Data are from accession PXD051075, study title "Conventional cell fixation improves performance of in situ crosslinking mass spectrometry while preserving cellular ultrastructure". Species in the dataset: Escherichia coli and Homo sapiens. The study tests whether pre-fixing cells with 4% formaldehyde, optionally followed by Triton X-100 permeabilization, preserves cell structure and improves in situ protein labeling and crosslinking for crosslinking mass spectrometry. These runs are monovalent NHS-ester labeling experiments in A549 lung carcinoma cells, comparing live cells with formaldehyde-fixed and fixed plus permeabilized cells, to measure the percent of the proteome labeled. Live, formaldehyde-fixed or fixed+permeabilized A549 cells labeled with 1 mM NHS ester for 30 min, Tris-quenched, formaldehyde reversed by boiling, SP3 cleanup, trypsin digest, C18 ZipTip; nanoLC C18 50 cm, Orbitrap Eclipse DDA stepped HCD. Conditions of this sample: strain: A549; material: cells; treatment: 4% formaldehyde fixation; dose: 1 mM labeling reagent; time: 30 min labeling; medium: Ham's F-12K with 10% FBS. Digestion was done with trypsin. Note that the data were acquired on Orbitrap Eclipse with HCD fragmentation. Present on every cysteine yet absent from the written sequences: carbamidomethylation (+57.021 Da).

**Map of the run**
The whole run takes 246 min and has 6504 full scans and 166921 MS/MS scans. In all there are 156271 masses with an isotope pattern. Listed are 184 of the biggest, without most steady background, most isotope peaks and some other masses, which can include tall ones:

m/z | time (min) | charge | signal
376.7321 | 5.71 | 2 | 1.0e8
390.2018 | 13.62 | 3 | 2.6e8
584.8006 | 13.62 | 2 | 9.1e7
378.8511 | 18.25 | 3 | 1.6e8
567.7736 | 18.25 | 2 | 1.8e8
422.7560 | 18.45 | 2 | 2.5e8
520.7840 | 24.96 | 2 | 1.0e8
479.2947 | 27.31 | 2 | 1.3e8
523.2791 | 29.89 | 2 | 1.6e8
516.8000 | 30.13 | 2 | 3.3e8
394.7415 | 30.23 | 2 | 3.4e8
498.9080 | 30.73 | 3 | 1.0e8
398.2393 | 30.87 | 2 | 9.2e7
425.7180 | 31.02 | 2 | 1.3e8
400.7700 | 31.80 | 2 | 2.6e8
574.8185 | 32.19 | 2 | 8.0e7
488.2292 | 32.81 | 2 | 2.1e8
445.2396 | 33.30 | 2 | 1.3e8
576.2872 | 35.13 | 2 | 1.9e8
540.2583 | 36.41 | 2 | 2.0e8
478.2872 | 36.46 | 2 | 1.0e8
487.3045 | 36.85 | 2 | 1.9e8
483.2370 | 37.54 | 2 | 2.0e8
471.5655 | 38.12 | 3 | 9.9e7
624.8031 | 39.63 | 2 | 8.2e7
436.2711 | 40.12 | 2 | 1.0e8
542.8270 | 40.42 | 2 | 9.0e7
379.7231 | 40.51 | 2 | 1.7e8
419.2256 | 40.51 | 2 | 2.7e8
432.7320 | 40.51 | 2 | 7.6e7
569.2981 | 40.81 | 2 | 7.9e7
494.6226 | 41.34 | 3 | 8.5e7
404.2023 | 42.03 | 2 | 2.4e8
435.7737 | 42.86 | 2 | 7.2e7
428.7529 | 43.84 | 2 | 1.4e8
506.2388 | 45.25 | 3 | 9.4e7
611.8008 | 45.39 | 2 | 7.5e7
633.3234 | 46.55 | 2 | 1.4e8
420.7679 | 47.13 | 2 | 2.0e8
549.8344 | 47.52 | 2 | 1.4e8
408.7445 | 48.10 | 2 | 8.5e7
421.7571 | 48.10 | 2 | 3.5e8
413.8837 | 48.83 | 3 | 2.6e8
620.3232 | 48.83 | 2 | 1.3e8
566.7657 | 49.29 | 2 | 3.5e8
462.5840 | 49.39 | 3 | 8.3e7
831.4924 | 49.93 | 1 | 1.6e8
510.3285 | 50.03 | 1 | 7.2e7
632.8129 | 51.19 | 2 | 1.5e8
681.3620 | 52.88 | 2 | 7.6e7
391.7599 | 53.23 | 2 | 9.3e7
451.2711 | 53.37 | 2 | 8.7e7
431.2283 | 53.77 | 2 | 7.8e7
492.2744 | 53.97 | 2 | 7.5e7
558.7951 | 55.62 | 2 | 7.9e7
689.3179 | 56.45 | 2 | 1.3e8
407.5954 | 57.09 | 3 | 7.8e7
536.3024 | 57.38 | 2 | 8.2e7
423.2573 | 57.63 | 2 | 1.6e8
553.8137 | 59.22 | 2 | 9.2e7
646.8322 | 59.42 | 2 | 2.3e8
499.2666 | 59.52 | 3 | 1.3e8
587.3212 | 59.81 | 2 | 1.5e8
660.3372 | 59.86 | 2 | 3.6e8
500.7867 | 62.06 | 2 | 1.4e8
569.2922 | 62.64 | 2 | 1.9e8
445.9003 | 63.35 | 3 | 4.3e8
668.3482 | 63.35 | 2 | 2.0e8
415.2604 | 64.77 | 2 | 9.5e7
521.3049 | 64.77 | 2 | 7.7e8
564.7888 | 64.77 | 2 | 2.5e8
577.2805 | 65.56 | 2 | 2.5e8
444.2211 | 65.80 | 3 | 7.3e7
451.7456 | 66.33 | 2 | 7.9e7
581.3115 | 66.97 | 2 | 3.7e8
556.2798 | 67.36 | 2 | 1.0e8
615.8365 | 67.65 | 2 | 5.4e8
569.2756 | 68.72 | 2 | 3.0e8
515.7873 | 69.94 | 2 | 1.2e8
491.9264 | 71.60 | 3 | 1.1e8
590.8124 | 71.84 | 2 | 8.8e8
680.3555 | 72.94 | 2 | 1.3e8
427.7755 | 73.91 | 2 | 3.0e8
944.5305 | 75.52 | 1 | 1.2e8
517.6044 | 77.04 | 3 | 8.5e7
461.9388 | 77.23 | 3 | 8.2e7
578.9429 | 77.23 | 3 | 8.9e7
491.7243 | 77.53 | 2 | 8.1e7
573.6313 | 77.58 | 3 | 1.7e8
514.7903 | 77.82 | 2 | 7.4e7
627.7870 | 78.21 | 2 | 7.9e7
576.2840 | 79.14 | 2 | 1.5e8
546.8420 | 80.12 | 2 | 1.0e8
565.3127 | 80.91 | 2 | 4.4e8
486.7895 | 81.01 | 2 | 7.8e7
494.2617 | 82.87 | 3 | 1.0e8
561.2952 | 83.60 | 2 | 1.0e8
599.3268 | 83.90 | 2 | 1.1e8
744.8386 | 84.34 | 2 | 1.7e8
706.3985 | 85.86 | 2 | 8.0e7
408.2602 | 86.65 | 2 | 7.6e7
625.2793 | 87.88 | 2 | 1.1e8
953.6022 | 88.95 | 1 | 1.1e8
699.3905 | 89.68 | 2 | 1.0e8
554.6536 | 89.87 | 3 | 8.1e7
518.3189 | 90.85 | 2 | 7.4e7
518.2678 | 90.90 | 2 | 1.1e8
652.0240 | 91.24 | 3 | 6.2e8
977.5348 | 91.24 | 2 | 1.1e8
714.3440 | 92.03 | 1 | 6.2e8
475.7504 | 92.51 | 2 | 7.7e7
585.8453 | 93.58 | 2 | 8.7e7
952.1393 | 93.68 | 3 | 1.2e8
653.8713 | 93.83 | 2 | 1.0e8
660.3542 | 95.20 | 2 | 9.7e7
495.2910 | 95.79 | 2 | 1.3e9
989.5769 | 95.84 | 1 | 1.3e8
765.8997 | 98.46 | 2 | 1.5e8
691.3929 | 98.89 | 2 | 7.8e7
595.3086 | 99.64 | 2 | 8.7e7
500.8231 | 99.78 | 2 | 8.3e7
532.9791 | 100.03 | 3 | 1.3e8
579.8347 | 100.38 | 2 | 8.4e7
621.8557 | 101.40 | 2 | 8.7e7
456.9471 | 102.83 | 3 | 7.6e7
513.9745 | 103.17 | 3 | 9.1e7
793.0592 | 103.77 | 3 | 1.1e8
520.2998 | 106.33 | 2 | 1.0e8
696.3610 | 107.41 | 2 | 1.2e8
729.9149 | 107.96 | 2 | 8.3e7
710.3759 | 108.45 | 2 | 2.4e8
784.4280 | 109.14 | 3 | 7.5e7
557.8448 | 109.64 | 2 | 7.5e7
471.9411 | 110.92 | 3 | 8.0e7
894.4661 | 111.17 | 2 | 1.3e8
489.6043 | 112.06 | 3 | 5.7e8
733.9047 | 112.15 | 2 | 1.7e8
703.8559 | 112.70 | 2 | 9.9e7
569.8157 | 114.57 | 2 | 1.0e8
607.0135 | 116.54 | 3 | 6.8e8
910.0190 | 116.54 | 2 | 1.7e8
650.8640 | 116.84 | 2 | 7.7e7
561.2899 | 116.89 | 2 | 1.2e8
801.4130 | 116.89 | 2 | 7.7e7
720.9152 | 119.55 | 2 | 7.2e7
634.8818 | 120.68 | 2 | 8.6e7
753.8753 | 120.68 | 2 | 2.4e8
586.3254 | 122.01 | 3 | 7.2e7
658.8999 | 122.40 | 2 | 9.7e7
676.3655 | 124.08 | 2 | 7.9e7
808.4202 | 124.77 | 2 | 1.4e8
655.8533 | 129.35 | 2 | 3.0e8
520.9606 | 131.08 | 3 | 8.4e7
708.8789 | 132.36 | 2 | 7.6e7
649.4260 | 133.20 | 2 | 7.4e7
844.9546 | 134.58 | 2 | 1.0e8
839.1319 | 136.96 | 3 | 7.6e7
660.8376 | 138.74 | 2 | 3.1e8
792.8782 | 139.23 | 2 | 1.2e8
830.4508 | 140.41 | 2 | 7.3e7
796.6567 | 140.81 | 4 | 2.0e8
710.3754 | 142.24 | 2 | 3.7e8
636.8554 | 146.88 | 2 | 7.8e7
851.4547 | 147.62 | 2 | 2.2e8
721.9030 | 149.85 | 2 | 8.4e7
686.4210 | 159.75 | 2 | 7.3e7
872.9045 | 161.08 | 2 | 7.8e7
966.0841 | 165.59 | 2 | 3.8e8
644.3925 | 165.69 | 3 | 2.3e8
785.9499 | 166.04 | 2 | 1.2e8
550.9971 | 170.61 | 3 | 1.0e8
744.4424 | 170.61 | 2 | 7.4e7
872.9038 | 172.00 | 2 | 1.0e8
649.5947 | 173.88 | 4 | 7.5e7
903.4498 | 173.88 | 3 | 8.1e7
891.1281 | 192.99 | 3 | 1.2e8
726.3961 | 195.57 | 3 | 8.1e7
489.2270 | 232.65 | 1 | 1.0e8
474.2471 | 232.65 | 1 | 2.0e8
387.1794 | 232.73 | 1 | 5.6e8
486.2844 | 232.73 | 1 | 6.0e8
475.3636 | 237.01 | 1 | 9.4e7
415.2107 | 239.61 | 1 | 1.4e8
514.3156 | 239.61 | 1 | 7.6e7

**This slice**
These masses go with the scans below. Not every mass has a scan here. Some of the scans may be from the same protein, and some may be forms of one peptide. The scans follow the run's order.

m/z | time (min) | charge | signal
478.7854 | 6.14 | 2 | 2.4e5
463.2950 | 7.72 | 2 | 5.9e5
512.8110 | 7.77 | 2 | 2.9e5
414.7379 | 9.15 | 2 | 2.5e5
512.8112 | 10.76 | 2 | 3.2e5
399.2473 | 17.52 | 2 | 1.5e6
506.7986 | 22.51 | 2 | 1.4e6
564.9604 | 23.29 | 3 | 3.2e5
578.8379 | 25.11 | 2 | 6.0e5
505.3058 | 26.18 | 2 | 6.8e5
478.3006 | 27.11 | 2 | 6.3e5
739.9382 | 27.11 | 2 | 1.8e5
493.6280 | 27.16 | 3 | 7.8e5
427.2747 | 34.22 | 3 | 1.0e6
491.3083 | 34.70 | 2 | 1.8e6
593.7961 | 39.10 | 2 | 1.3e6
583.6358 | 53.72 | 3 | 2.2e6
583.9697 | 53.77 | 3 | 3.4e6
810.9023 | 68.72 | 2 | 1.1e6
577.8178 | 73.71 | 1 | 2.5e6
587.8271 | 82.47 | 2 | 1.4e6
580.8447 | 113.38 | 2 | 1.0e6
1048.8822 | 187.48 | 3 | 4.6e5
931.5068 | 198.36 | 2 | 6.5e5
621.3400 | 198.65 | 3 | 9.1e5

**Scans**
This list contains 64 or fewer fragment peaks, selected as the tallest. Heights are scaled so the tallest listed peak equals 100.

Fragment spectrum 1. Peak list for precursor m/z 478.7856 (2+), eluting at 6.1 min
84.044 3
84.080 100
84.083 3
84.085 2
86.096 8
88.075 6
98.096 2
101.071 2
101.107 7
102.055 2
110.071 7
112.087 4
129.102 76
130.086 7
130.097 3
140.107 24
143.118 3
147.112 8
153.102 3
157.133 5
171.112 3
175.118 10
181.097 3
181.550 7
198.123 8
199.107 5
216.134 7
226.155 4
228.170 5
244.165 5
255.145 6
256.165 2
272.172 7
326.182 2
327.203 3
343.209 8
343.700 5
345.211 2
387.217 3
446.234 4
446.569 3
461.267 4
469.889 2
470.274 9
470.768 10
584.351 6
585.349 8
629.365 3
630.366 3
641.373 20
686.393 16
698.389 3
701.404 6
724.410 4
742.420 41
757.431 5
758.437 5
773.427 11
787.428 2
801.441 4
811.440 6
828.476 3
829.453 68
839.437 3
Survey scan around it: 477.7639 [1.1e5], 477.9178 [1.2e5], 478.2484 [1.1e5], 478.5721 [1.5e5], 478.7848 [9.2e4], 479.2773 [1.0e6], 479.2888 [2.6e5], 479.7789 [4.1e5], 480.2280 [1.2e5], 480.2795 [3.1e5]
Fragment assignments:
- imm(K-NH3), 84.08
- y7, 686.39
- y1, 175.12
- parent-NH3²⁺, 470.27
- a1, 101.11
- y9-NH3, 811.44
- b7-H2O²⁺, 255.15
- y7²⁺, 343.70
- y8, 757.43
- imm(R-NH3), 112.09
- y6, 629.37
Possible identities: {"KAAGAGAAK[Propionyl]R": 0.35}

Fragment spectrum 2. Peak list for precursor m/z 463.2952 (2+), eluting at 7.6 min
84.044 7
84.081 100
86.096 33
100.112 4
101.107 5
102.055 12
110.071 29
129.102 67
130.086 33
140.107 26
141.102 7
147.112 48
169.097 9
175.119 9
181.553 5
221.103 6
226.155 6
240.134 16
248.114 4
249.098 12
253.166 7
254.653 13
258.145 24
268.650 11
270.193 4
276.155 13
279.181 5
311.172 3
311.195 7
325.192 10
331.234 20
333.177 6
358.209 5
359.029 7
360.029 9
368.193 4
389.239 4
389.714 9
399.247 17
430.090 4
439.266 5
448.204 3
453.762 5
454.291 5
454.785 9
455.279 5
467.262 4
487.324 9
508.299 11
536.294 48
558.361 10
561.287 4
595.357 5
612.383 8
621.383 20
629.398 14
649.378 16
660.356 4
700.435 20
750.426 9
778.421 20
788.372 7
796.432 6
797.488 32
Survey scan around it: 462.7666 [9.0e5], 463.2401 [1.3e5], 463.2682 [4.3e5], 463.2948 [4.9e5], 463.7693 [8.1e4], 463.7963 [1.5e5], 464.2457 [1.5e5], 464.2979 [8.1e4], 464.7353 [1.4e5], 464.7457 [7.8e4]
Fragment assignments:
- imm(K-NH3), 84.08
- y1-H2O, 129.10
- y1, 147.11
- y1-NH3, 130.09
- y8, 797.49
- y7, 700.44
- y2, 331.23
- y8²⁺, 399.25
- b6-NH3²⁺, 240.13
- y6, 629.40
- y5, 558.36
- y4, 487.32
- parent-NH3²⁺, 454.79
- b2, 226.16
- a1, 101.11
- parent-H2O²⁺, 454.29
- b7, 595.36
- b5, 439.27
- b3-H2O, 279.18
- internal PAAAG, 368.19
- internal PAAAGV, 467.26
- internal PAAA, 311.17
Possible identities: {"KPAAAGVK[Propionyl]K": 0.90}

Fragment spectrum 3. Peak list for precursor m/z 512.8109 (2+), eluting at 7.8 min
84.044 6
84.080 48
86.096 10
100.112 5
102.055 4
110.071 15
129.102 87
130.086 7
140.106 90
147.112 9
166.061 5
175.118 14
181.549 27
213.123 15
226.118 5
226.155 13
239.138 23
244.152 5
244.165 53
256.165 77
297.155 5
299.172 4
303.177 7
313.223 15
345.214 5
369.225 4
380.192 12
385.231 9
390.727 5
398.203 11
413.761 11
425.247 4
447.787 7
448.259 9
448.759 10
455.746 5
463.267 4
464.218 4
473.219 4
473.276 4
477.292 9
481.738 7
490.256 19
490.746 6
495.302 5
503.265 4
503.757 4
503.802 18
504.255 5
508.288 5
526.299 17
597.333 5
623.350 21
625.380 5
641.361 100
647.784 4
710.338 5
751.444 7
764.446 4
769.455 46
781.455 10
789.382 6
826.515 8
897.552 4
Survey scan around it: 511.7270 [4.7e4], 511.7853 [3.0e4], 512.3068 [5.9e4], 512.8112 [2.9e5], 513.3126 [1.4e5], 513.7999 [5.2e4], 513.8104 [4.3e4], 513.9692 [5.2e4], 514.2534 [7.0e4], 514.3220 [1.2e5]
Fragment assignments:
- y7, 641.36
- y1-H2O, 129.10
- b2, 256.17
- y2, 244.17
- imm(K-NH3), 84.08
- y8, 769.46
- b2-NH3, 239.14
- y7-H2O, 623.35
- parent-H2O²⁺, 503.80
- y6-H2O, 526.30
- internal K[Propionyl]K, 313.22
- y2-H2O, 226.16
- internal PAGAT, 398.20
- b8, 781.46
- y1, 147.11
- y9²⁺, 477.29
- y8²⁺, 385.23
- y1-NH3, 130.09
- y8-H2O, 751.44
- y3, 345.21
- internal PAG, 226.12
- internal PAGA, 297.16
- y5, 473.28
Possible identities: {"AK[Propionyl]KPAGATPK": 0.90}

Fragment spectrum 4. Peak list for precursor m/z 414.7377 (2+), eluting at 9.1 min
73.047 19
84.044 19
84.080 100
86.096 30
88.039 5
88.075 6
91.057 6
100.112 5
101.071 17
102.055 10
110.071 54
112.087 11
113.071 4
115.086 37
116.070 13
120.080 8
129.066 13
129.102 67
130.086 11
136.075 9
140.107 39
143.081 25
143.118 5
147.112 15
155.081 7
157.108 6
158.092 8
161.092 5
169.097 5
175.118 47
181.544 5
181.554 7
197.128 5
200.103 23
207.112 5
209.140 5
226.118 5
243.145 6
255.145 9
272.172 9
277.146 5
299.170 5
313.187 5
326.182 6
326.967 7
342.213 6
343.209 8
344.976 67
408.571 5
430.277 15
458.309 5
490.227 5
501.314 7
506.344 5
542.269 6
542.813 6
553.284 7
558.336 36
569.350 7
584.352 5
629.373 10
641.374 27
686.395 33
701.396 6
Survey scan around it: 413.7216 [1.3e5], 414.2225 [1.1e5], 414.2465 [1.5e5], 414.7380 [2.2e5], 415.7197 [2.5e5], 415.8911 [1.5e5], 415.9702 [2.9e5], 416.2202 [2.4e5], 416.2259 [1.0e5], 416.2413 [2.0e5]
Fragment assignments:
- y1, 175.12
- a2, 115.09
- y5, 558.34
- y7, 686.40
- b2, 143.08
- b3, 200.10
- y3, 430.28
- imm(R-NH3), 112.09
- y6, 629.37
- y1-NH3, 158.09
- y4, 501.31
- y1-H2O, 157.11
- y2-NH3, 342.21
Possible identities: {"AAGAGAAK[Propionyl]R": 0.90}

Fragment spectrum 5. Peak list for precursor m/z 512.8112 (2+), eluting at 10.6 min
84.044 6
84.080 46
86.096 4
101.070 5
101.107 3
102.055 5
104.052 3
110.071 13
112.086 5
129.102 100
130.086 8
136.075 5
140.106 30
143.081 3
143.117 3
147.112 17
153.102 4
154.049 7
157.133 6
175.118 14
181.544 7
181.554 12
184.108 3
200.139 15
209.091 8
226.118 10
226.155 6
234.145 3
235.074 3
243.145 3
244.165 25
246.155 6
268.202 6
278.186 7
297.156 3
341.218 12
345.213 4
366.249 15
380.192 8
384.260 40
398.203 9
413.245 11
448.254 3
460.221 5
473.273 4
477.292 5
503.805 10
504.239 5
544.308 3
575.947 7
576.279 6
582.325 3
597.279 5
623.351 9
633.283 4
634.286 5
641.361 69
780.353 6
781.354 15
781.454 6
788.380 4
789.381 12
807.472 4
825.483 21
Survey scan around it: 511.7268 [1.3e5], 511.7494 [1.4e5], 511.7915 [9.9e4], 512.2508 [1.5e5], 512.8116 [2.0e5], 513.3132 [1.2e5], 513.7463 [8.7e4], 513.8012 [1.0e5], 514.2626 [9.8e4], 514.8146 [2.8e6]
The same precursor as scan 3, but 3 min later. A modification may sit on another residue here, which would move the fragments between the two sites. Shared peaks include scan 3's b8, y1, y2, y3, y5, y7 and y9²⁺.
Fragment assignments:
- y1-H2O, 129.10
- y7, 641.36
- imm(K-NH3), 84.08
- b3, 384.26
- y2, 244.17
- y8, 825.48
- y1, 147.11
- b3-H2O, 366.25
- b2, 200.14
- y8²⁺, 413.25
- internal PAG, 226.12
- parent-H2O²⁺, 503.81
- y7-H2O, 623.35
- internal PAGAT, 398.20
- y1-NH3, 130.09
- y2-H2O, 226.16
- b8, 781.45
- y9²⁺, 477.29
- y3, 345.21
- y5, 473.27
- y8-H2O, 807.47
- y6, 544.31
- internal PAGA, 297.16
- imm(K), 101.11
Possible identities: {"AKK[Propionyl]PAGATPK": 0.90}

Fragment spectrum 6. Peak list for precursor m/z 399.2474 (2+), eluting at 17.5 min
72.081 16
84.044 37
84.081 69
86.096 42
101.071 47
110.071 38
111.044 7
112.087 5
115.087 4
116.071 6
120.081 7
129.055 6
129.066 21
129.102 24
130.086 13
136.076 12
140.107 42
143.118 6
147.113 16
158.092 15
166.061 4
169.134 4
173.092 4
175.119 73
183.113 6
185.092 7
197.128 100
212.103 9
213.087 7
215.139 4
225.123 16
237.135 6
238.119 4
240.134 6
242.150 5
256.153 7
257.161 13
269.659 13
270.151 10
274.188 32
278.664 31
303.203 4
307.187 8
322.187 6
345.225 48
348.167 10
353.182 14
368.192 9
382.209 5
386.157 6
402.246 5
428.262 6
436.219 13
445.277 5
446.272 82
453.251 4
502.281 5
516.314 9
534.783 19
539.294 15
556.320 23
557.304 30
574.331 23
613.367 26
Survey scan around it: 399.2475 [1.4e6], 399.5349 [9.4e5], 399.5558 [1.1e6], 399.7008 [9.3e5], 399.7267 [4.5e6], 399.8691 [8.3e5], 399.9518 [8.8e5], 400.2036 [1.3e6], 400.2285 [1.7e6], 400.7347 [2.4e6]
Fragment assignments:
- imm(K-NH3), 84.08
- y7, 613.37
- y1-H2O, 129.10
- imm(V), 72.08
- y1, 147.11
- y1-NH3, 130.09
- y6, 516.31
- y7²⁺, 307.19
- y5, 445.28
- y3, 303.20
Possible identities: {"K[Propionyl]PAAAGVK": 0.40}

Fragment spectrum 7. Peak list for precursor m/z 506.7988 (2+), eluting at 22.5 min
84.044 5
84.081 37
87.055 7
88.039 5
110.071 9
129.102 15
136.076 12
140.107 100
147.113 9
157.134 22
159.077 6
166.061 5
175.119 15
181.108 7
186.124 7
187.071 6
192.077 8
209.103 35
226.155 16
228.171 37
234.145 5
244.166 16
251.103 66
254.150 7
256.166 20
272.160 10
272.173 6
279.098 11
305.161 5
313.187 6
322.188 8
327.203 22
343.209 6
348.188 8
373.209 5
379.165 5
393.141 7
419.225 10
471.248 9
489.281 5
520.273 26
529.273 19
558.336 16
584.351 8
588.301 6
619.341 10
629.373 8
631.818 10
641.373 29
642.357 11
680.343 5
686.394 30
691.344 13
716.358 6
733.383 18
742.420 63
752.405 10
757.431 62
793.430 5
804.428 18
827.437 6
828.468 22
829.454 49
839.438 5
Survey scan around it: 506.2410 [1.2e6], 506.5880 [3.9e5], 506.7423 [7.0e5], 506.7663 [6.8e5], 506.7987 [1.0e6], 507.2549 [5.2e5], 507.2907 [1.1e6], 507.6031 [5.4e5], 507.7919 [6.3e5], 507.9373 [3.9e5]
Against scan 4, the neutral mass is about 184.12 Da heavier. Recurring here: scan 4's y1, y5, y6 and y7. Shifted by that mass: that scan's b2 to 327.20 (b3 here).
Fragment assignments:
- y8, 757.43
- a2, 228.17
- y7, 686.39
- y9, 828.47
- a1, 157.13
- b3, 327.20
- b2, 256.17
- y5, 558.34
- y1, 175.12
- y6, 629.37
Possible identities: {"K[Propionyl]AAGAGAAK[Propionyl]R": 0.90}

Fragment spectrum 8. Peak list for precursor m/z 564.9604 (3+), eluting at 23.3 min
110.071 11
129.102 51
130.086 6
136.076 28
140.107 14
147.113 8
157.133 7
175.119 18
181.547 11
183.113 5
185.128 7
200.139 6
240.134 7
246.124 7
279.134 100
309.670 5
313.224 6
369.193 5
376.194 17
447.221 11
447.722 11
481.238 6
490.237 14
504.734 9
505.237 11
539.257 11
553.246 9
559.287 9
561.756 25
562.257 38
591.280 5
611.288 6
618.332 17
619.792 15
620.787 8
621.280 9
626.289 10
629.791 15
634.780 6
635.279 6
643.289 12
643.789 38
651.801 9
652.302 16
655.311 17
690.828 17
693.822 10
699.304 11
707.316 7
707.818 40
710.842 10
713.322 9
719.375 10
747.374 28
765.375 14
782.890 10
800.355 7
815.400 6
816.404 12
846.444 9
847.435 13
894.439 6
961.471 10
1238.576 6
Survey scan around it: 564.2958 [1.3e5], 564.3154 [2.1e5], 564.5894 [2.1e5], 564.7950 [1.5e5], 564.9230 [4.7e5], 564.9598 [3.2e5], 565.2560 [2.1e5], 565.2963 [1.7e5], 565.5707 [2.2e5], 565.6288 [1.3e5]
Fragment assignments:
- y6, 747.37
- imm(Y), 136.08
- y1, 175.12
- y13²⁺, 690.83
- y12²⁺, 655.31
- y3, 376.19
- y5, 618.33
- y11²⁺, 619.79
- y4, 490.24
- b9, 847.44
- y15²⁺, 782.89
- y8, 961.47
- parent-NH3³⁺, 559.29
- y7, 846.44
- b3, 313.22
- y11, 1238.58
- b2, 200.14
- y8²⁺, 481.24
- y5²⁺, 309.67
- y10²⁺, 591.28
- b2-NH3, 183.11
Possible identities: {"KALAAGGYDVEKNNSR": 0.99}

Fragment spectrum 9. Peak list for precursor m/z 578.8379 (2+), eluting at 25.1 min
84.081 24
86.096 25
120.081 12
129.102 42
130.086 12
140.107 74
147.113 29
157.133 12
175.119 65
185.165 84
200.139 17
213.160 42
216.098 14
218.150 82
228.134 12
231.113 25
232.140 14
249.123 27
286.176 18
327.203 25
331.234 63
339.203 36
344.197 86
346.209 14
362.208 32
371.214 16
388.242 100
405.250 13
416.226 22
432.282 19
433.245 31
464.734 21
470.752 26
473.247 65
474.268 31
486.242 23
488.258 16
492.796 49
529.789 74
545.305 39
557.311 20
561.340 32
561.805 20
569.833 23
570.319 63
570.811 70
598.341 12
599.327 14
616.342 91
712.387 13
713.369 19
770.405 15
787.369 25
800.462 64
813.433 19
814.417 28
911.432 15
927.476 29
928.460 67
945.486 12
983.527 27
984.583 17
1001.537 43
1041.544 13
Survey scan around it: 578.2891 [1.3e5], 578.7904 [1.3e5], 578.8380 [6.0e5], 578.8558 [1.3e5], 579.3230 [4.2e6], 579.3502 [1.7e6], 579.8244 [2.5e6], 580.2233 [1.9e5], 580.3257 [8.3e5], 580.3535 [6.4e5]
Fragment assignments:
- y8, 616.34
- y2, 218.15
- y9, 800.46
- parent-NH3²⁺, 570.32
- y10²⁺, 492.80
- y1-H2O, 129.10
- y7, 545.31
- b3-H2O, 339.20
- b7-NH3²⁺, 362.21
- y6, 474.27
- y1, 147.11
- internal K[Propionyl]AA, 327.20
- imm(K-NH3), 84.08
- parent-H2O²⁺, 569.83
- y10, 984.58
- y2-H2O, 200.14
- y4, 346.21
- y1-NH3, 130.09
Possible identities: {"ATK[Propionyl]K[Propionyl]AAGAGAAK": 0.90}

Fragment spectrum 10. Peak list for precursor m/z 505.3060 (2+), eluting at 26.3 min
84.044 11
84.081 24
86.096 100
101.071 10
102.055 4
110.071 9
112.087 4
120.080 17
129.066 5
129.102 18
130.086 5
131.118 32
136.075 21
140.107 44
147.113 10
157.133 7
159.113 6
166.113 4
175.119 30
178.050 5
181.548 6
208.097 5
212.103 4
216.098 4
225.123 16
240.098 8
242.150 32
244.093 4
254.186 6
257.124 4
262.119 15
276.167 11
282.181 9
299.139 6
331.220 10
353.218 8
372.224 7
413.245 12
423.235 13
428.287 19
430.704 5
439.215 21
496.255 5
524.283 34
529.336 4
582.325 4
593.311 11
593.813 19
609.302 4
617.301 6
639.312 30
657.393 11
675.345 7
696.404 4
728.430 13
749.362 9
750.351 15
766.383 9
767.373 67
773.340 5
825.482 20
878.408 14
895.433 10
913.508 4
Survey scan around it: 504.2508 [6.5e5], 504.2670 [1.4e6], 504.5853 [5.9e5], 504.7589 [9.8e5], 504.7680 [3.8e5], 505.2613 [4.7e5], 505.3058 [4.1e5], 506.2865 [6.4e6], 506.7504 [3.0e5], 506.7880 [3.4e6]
Fragment assignments:
- imm(K-NH3), 84.08
- y8, 825.48
- y3, 428.29
- y1-H2O, 129.10
- y7, 728.43
- y8²⁺, 413.25
- y6, 657.39
- y1, 147.11
- b2, 282.18
- b3, 353.22
- a1, 157.13
- a2, 254.19
- y1-NH3, 130.09
- b6, 582.33
- y4, 529.34
Possible identities: {"K[Propionyl]PAGATPK[Propionyl]K": 0.40}

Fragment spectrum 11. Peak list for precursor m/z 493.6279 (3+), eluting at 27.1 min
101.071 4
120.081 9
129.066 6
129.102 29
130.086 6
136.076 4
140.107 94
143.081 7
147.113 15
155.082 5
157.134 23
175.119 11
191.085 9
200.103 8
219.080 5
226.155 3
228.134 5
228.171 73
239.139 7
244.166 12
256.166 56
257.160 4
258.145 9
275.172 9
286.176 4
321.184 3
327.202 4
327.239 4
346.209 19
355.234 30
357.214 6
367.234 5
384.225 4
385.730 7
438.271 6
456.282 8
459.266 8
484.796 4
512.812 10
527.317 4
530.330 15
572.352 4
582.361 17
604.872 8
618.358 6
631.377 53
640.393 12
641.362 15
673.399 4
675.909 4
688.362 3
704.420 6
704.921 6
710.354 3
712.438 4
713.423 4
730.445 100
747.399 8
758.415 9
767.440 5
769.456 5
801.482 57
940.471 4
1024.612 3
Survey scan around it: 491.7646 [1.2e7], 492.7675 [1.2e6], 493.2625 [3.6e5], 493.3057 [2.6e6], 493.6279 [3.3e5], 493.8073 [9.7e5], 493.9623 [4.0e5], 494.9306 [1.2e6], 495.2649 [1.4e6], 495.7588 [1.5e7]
Relative to scan 5, the neutral mass is about 454.25 Da heavier. The peaks in common include scan 5's y1, y2 and y7. Moved by the same mass, divided by the ion's charge: scan 5's y9²⁺ to 704.42 (y14²⁺ here).
Fragment assignments:
- y1-H2O, 129.10
- y1, 147.11
- y7, 641.36
- y12²⁺, 640.39
- y2, 244.17
- y10²⁺, 512.81
- y11²⁺, 604.87
- b3, 200.10
- y1-NH3, 130.09
- y14²⁺+i, 704.92
- b2, 129.07
- b13²⁺, 618.36
- y14²⁺, 704.42
- y8, 769.46
- b5²⁺, 228.13
- internal GAAK[Propionyl], 384.23
- a2, 101.07
- y3-H2O, 327.20
- y13²⁺, 675.91
- y10, 1024.61
- y7²⁺, 321.18
- y2-H2O, 226.16
Possible identities: {"AGAAK[Propionyl]AK[Propionyl]KPAGATPK": 0.85}

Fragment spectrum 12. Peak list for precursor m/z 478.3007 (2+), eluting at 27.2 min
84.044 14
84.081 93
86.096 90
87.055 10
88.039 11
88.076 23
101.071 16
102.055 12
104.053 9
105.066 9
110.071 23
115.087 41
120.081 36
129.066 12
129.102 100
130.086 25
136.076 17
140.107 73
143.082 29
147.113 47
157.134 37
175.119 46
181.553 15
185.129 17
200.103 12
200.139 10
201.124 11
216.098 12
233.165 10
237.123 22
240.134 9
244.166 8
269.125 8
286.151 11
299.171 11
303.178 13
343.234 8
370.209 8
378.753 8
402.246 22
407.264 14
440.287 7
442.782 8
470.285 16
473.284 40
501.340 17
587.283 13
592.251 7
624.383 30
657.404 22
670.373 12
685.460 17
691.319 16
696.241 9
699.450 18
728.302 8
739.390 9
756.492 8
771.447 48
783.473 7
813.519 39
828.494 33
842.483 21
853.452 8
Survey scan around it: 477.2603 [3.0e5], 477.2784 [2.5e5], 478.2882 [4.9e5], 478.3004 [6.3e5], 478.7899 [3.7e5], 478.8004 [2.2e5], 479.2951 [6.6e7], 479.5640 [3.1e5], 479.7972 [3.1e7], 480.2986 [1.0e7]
Fragment assignments:
- y1-H2O, 129.10
- imm(K-NH3), 84.08
- y1, 147.11
- a2, 115.09
- y7, 813.52
- b2, 143.08
- y1-NH3, 130.09
- y4, 501.34
- y5, 685.46
- y7²⁺, 407.26
- b3, 200.10
- y8²⁺, 442.78
- y6²⁺, 378.75
- y6, 756.49
- y5²⁺, 343.23
Possible identities: {"AAGAK[Propionyl]K[Propionyl]AVK": 0.90}

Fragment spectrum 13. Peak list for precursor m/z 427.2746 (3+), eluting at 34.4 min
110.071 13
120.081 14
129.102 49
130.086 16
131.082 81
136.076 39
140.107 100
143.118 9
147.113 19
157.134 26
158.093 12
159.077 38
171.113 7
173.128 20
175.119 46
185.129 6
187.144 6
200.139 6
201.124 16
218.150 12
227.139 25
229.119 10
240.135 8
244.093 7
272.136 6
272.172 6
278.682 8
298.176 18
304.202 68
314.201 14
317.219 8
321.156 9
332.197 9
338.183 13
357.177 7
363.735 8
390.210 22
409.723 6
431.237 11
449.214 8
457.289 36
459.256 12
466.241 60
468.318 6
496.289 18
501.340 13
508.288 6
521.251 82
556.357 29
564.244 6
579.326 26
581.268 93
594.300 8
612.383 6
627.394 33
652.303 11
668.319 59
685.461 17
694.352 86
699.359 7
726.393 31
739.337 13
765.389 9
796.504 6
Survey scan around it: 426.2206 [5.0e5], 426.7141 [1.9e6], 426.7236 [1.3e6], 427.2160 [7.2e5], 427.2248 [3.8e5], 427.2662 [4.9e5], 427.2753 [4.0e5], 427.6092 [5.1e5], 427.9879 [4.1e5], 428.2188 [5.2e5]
Fragment assignments:
- y1-H2O, 129.10
- y1, 147.11
- b6, 496.29
- y5, 685.46
- y2-NH3, 201.12
- y1-NH3, 130.09
- y4, 501.34
- y2, 218.15
- y3, 317.22
- b6-NH3²⁺, 240.14
- y2-H2O, 200.14
Possible identities: {"KPAAAGVK[Propionyl]K[Propionyl]VAK": 0.40}

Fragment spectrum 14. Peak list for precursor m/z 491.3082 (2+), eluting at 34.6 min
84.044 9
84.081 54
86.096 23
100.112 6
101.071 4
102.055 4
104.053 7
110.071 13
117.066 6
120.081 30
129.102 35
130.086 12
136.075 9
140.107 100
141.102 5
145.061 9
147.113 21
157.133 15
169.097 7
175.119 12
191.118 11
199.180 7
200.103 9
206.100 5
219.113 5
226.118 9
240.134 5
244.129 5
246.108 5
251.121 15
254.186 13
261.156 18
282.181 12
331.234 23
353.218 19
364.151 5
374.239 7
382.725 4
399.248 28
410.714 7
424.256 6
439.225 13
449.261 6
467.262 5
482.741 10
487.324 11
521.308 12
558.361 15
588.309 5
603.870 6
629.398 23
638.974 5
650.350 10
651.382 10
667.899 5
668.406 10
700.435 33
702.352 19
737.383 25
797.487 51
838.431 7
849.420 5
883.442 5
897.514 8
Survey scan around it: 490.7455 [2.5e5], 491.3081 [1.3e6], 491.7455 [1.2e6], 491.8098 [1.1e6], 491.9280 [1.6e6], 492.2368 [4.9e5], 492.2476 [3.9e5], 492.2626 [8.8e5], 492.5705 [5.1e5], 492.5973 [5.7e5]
Against scan 2, the neutral mass is about 56.03 Da heavier. Recurring here: that scan's y1, y2, y4, y5, y6, y7, y8 and y8²⁺. Shifted by that mass: scan 2's b2 to 282.18, b7 to 651.38.
Fragment assignments:
- imm(K-NH3), 84.08
- y8, 797.49
- y1-H2O, 129.10
- y7, 700.44
- y8²⁺, 399.25
- y6, 629.40
- y2, 331.23
- y1, 147.11
- b3, 353.22
- y5, 558.36
- a1, 157.13
- a2, 254.19
- b2, 282.18
- y1-NH3, 130.09
- y4, 487.32
- b7, 651.38
- internal AAG, 200.10
- b4, 424.26
- internal PAA, 240.13
- internal PAAAGV, 467.26
Possible identities: {"K[Propionyl]PAAAGVK[Propionyl]K": 0.75, "[Propionyl]-KPAAAGVK[Propionyl]K": 0.15}

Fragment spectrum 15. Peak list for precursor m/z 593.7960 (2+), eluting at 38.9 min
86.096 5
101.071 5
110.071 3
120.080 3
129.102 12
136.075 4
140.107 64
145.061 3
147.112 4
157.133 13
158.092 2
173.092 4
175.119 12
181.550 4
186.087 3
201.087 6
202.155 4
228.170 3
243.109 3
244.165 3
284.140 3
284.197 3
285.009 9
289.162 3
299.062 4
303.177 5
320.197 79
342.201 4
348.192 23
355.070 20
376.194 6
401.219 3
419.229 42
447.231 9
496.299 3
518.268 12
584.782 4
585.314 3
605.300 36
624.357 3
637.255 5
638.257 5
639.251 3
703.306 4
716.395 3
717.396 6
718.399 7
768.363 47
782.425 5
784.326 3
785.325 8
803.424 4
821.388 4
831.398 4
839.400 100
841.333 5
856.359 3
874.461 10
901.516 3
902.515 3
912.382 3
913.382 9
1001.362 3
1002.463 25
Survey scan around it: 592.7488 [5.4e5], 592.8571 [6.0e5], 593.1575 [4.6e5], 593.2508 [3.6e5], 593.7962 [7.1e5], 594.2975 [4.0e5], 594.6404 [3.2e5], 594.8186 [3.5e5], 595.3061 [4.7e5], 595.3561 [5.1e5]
Fragment assignments:
- y9, 839.40
- a2, 320.20
- y8, 768.36
- b3, 419.23
- y7, 605.30
- y10, 1002.46
- b2, 348.19
- a1, 157.13
- y6, 518.27
- y1, 175.12
- y5, 447.23
- y4, 376.19
- imm(Y), 136.08
- y9-H2O, 821.39
- internal SG, 145.06
- b3-H2O, 401.22
- y3, 289.16
- y1-NH3, 158.09
Possible identities: {"K[Propionyl]YAYSAASGGR": 0.90}

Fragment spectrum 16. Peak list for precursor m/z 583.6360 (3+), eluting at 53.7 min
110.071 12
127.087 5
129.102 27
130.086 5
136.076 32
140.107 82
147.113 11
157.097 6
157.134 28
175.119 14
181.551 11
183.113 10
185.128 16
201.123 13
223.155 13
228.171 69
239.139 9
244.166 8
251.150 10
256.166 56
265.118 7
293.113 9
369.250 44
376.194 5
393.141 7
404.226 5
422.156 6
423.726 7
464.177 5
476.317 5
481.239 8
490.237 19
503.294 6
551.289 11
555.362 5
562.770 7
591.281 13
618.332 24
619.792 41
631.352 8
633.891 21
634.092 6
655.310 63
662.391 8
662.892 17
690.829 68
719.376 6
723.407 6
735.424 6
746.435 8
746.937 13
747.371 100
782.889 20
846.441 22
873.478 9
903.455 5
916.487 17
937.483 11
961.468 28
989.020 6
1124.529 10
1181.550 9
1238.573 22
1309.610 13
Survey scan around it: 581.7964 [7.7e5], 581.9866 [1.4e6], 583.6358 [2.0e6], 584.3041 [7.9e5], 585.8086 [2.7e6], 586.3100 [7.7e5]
Relative to scan 8, the neutral mass is about 56.03 Da heavier. Recurring here: scan 8's y8, y8²⁺, y10²⁺, y11, y11²⁺, y12²⁺, y13²⁺ and y15²⁺. Shifted by that mass: scan 8's b2 to 256.17, b3 to 369.25, b9 to 903.46.
Fragment assignments:
- y6, 747.37
- a2, 228.17
- y13²⁺, 690.83
- y12²⁺, 655.31
- b2, 256.17
- b3, 369.25
- y11²⁺, 619.79
- imm(Y), 136.08
- a1, 157.13
- y8, 961.47
- y5, 618.33
- y11, 1238.57
- y7, 846.44
- y15²⁺, 782.89
- y4, 490.24
- b3²⁺, 185.13
- y1, 175.12
- y10²⁺, 591.28
- y12, 1309.61
- y9, 1124.53
- b2-NH3, 239.14
- y10, 1181.55
- y8²⁺, 481.24
- y7²⁺, 423.73
- internal GGYD, 393.14
- y9²⁺, 562.77
- b9, 903.46
- y3, 376.19
Possible identities: {"K[Propionyl]ALAAGGYDVEKNNSR": 0.70, "[Propionyl]-KALAAGGYDVEKNNSR": 0.20}

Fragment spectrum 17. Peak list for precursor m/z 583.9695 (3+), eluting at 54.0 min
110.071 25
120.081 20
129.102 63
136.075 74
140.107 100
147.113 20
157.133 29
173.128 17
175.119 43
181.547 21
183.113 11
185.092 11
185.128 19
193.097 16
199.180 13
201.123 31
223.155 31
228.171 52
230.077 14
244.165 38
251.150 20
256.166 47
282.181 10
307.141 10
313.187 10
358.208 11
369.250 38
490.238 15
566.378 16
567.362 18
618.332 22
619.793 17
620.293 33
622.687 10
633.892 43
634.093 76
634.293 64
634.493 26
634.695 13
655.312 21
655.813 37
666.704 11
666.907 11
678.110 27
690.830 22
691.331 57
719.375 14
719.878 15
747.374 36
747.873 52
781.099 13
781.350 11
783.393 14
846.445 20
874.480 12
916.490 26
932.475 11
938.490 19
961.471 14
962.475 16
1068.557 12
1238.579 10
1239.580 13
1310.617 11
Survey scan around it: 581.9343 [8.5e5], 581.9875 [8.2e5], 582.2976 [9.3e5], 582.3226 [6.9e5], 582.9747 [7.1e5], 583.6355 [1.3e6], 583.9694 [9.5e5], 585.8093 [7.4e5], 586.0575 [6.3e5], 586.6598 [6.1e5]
Fragment assignments:
- imm(Y), 136.08
- y13²⁺+i, 691.33
- a2, 228.17
- b2, 256.17
- y1, 175.12
- b3, 369.25
- y12²⁺+i, 655.81
- y6, 747.37
- y11²⁺+i, 620.29
- a1, 157.13
- y5, 618.33
- y13²⁺, 690.83
- y12²⁺, 655.31
- y7, 846.45
- b3²⁺, 185.13
- y11²⁺, 619.79
- y8+i, 962.48
- y4, 490.24
- y8, 961.47
- y11+i, 1239.58
- y11, 1238.58
- b7²⁺, 313.19
Possible identities: {"K[Propionyl]ALAAGGYDVEKNNSR at M+1": 0.70}

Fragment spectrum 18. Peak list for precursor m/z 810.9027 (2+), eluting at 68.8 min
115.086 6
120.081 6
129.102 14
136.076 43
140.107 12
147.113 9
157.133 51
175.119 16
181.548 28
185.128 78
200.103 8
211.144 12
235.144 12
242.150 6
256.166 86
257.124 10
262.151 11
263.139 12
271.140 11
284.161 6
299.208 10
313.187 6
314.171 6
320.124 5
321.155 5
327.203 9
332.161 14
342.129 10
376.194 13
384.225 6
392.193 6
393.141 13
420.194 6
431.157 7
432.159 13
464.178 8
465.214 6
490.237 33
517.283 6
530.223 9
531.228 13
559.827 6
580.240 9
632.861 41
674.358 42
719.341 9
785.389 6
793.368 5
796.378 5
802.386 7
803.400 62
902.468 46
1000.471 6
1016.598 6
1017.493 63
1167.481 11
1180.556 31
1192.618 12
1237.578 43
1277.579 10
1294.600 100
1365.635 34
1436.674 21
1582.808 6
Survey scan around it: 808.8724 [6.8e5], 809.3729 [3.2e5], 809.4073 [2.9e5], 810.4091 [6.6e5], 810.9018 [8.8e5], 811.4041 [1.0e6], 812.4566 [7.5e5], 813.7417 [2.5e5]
Relative to scan 8, this peptide measures about 72.07 Da lighter. Shared peaks include scan 8's y1, y3 and y4.
Fragment assignments:
- y11, 1294.60
- b3, 256.17
- b2, 185.13
- y8, 1017.49
- y6, 803.40
- a2, 157.13
- y7, 902.47
- y10, 1237.58
- imm(Y), 136.08
- y5, 674.36
- y12, 1365.64
- y4, 490.24
- y9, 1180.56
- y13, 1436.67
- y1, 175.12
- y3, 376.19
- internal GGYD, 393.14
- y2, 262.15
- a4, 299.21
- internal AAGG, 257.12
- y11-NH3, 1277.58
- b8, 719.34
- b4, 327.20
- internal AAG, 200.10
- parent-NH3²⁺, 802.39
- y8-NH3, 1000.47
- b5, 384.23
- internal EK[Propionyl], 314.17
- internal LAAG, 313.19
- y6-H2O, 785.39
Possible identities: {"ALAAGGYDVEK[Propionyl]NNSR": 0.90}

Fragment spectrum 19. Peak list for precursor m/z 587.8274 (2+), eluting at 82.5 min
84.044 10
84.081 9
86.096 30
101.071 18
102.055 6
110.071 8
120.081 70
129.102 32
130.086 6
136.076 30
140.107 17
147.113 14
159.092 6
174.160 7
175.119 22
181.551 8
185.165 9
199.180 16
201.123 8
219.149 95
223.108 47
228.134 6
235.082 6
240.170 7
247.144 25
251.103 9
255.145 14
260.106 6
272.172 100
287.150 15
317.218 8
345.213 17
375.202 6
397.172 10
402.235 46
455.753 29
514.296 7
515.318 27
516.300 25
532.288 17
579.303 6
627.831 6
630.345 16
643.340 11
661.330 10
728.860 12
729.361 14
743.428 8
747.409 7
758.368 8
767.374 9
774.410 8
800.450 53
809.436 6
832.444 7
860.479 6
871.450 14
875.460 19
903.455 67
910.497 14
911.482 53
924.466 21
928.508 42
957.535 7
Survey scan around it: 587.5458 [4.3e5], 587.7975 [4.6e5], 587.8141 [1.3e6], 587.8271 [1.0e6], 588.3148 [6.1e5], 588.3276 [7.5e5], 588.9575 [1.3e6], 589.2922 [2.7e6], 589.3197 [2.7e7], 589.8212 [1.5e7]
Fragment assignments:
- a2, 219.15
- imm(F), 120.08
- y8, 800.45
- y9-NH3, 911.48
- y4, 402.24
- y9, 928.51
- y1-H2O, 129.10
- imm(L/I), 86.10
- y9-H2O²⁺, 455.75
- y5, 515.32
- b2, 247.14
- imm(Q), 101.07
- y3, 345.21
- y6, 630.35
- y1, 147.11
- y9-H2O, 910.50
- imm(Q-NH3), 84.04
- imm(K-NH3), 84.08
- y7, 743.43
- y10²⁺, 514.30
- y1-NH3, 130.09
- b3, 375.20
- internal VQ, 228.13
Possible identities: {"FVQGLDIGPTK": 0.99}
Another precursor seems to contribute: FRIDELEPR, 2+, precursor 587.81. Ions: y1 175.12, y2 272.17, b4 532.29, y5 643.34, b5 661.33, y6 758.37, b6 774.41, y7 871.45, b7 903.46

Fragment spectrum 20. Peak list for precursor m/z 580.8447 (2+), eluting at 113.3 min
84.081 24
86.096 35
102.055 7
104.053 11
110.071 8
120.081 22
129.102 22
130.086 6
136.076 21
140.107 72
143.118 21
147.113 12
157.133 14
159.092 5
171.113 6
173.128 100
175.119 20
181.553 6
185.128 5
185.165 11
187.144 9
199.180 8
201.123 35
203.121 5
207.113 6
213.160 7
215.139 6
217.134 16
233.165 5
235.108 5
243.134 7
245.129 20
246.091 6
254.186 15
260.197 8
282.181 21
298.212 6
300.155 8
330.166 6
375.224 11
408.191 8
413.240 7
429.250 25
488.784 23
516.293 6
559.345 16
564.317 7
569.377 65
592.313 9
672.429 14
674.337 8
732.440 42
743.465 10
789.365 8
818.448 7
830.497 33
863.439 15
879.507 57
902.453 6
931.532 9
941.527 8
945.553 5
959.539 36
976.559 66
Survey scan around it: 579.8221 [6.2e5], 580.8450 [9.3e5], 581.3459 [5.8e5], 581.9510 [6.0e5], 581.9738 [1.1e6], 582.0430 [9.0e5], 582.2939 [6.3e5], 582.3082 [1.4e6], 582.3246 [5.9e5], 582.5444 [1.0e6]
Fragment assignments:
- y8, 976.56
- y5, 569.38
- y7, 879.51
- y6, 732.44
- y8-NH3, 959.54
- imm(L/I), 86.10
- b3, 429.25
- y8²⁺, 488.78
- imm(F), 120.08
- b2, 282.18
- imm(Y), 136.08
- internal PF, 245.13
- y1, 175.12
- internal PF-CO, 217.13
- a2, 254.19
- a1, 157.13
- b4, 592.31
- internal PFY, 408.19
- a4, 564.32
- internal ALI, 298.21
- internal AL, 185.13
Possible identities: {"K[Propionyl]PFYPALIR": 0.85}

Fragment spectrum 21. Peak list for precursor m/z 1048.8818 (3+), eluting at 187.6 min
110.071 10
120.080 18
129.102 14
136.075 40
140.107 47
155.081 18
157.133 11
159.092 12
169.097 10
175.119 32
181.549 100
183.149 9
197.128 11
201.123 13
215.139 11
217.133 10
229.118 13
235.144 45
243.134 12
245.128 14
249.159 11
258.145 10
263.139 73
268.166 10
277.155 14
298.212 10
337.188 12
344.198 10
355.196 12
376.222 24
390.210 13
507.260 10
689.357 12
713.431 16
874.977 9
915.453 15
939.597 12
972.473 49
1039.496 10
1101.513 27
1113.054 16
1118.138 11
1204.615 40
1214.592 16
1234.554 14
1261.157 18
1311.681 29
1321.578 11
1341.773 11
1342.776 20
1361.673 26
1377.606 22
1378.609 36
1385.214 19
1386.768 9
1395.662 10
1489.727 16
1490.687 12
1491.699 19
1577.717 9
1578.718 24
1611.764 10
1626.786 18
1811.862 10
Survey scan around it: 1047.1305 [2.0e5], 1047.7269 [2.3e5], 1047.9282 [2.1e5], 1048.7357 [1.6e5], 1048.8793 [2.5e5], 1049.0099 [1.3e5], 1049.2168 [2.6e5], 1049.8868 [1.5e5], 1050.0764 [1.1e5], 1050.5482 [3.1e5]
Fragment assignments:
- b2, 263.14
- y9, 972.47
- a2, 235.14
- imm(Y), 136.08
- y21²⁺, 1204.62
- y1, 175.12
- y23²⁺, 1311.68
- y10, 1101.51
- y12, 1361.67
- b3, 376.22
- y24²⁺, 1385.21
- y14, 1626.79
- imm(F), 120.08
- y22²⁺, 1261.16
- internal GP, 155.08
- y11, 1214.59
- y13, 1489.73
- y8, 915.45
- internal YL, 277.16
- b2-H2O, 245.13
- y3, 390.21
- y6, 689.36
- internal LE, 243.13
- internal YL-CO, 249.16
- internal TI-H2O, 197.13
- internal TI, 215.14
- imm(H), 110.07
- y16, 1811.86
- internal IK[Propionyl], 298.21
Possible identities: {"VYLFTIK[Propionyl]EGILGQHQFLEGPEGIENTR": 0.90}

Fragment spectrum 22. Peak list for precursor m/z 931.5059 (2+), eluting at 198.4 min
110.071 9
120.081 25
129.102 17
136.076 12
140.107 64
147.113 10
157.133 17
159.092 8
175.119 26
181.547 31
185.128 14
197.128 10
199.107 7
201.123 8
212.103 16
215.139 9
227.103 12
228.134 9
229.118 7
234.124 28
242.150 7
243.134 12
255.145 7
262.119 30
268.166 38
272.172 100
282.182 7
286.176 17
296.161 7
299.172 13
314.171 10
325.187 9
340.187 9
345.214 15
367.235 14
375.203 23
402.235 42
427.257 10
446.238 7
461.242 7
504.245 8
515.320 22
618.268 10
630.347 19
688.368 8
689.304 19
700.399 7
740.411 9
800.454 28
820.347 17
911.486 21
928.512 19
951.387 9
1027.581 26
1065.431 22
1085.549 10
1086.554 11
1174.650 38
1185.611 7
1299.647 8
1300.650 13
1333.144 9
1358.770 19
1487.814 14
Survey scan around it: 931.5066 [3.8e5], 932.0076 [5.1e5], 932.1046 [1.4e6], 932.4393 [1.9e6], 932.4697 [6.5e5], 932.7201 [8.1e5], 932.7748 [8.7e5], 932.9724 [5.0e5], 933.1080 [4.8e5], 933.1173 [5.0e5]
Relative to scan 19, the neutral mass is about 687.36 Da heavier. Shared peaks include scan 19's y1, y3, y4, y5, y6, y8 and y9.
Fragment assignments:
- y4, 402.24
- internal IGP, 268.17
- y11, 1174.65
- b2, 262.12
- y8, 800.45
- a2, 234.12
- y10, 1027.58
- imm(F), 120.08
- b3, 375.20
- y5, 515.32
- y9-NH3, 911.49
- y6, 630.35
- y12, 1358.77
- y9, 928.51
- y1-H2O, 129.10
- y3, 345.21
- y13, 1487.81
- internal QGL, 299.17
- internal LEK[Propionyl], 427.26
- y1, 147.11
- b4, 504.25
- b5, 688.37
- internal EK[Propionyl]F, 461.24
Possible identities: {"NFLEK[Propionyl]FVQGLDIGPTK": 0.90}

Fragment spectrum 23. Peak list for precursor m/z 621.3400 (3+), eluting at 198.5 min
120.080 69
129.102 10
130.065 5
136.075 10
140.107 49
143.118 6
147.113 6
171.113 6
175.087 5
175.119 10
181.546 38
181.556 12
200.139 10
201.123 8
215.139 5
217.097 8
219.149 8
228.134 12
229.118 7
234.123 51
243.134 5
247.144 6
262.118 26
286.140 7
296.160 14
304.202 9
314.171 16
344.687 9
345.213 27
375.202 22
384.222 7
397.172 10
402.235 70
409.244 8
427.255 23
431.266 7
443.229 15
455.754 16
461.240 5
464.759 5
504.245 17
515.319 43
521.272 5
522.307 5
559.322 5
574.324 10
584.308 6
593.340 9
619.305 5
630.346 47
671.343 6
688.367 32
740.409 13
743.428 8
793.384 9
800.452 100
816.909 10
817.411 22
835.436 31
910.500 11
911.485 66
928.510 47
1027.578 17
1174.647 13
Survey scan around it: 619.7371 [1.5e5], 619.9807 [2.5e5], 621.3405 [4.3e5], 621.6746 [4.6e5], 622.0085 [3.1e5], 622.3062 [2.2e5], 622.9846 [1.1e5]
The same neutral mass as scan 22, at another charge and at about the same time. Recurring here: scan 22's y3, y4, y5, y6, y8, y9, y10 and y11.
Fragment assignments:
- y8, 800.45
- y4, 402.24
- imm(F), 120.08
- y9-NH3, 911.49
- a2, 234.12
- y9, 928.51
- y6, 630.35
- y5, 515.32
- b5, 688.37
- b6, 835.44
- y3, 345.21
- b2, 262.12
- internal LEK[Propionyl], 427.26
- b3, 375.20
- y10, 1027.58
- b4, 504.25
- y9-H2O²⁺, 455.75
- internal EK[Propionyl], 314.17
- internal EK[Propionyl]F-H2O, 443.23
- internal EK[Propionyl]-H2O, 296.16
- y11, 1174.65
- internal VQ, 228.13
- y9-H2O, 910.50
- y1-H2O, 129.10
- internal VQ-CO, 200.14
- internal FLEK[Propionyl], 574.32
- b5²⁺, 344.69
- y7, 743.43
- internal LEK[Propionyl]-H2O, 409.24
- internal FV-CO, 219.15
- internal LD-CO, 201.12
- internal LD, 229.12
- internal GLD, 286.14
- y4-H2O, 384.22
- internal K[Propionyl]FV, 431.27
- internal GL-CO, 143.12
- internal GL, 171.11
- b5-NH3, 671.34
- y1, 147.11
- internal FV, 247.14
- y9²⁺, 464.76
- internal LE-CO, 215.14
- internal LE, 243.13
- internal EK[Propionyl]F, 461.24
- internal K[Propionyl]FVQ, 559.32
Possible identities: {"NFLEK[Propionyl]FVQGLDIGPTK": 0.90}

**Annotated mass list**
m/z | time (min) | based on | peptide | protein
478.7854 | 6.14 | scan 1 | KAAGAGAAK[Propionyl]R (only a guess) | H1-5, if the peptide is right
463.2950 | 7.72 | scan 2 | KPAAAGVK[Propionyl]K | H1-5
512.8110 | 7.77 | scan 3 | AK[Propionyl]KPAGATPK | H1-5
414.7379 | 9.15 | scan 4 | AAGAGAAK[Propionyl]R | H1-5
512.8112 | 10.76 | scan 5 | AKK[Propionyl]PAGATPK | H1-5
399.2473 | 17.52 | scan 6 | K[Propionyl]PAAAGVK (only a guess) | H1-5, if the peptide is right
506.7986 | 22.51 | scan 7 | K[Propionyl]AAGAGAAK[Propionyl]R | H1-5
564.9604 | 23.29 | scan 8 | KALAAGGYDVEKNNSR | H1-5
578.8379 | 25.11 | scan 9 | ATK[Propionyl]K[Propionyl]AAGAGAAK | H1-5
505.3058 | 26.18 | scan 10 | K[Propionyl]PAGATPK[Propionyl]K (only a guess) | H1-5, if the peptide is right
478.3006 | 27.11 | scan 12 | AAGAK[Propionyl]K[Propionyl]AVK | H1-5
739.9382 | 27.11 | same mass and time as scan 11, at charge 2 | AGAAK[Propionyl]AK[Propionyl]KPAGATPK | H1-5
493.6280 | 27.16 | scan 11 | AGAAK[Propionyl]AK[Propionyl]KPAGATPK | H1-5
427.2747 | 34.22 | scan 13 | KPAAAGVK[Propionyl]K[Propionyl]VAK (only a guess) | H1-5, if the peptide is right
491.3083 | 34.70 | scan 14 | K[Propionyl]PAAAGVK[Propionyl]K (site uncertain) | H1-5
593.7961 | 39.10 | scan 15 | K[Propionyl]YAYSAASGGR | ITGA2
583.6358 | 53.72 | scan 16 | K[Propionyl]ALAAGGYDVEKNNSR (site uncertain) | H1-5
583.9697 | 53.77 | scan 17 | K[Propionyl]ALAAGGYDVEKNNSR at M+1 (uncertain) | H1-5, if the peptide is right
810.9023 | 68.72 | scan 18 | ALAAGGYDVEK[Propionyl]NNSR | H1-5
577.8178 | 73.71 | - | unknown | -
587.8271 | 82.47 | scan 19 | FVQGLDIGPTK | ITGA2
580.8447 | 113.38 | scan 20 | K[Propionyl]PFYPALIR | NME4
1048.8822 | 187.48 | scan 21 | VYLFTIK[Propionyl]EGILGQHQFLEGPEGIENTR | ITGA2
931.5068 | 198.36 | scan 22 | NFLEK[Propionyl]FVQGLDIGPTK | ITGA2
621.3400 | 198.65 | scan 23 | NFLEK[Propionyl]FVQGLDIGPTK | ITGA2

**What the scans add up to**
- Scans 2, 3, 4, 5, 7, 8, 9, 11, 12, 14, 16 and 18: 9 peptides of Histone H1.5 (H1-5, P16401). These scans cover residues 24-36, 67-82, 126-140, 145-153 and 161-169 of its 226 residues. Scans 1, 6, 10, 13 and 17 may belong here too.
- Scans 15, 19, 21, 22 and 23: 4 peptides of Integrin alpha-2 (ITGA2, P17301). These scans cover residues 193-208, 261-271 and 527-553 of its 1181 residues.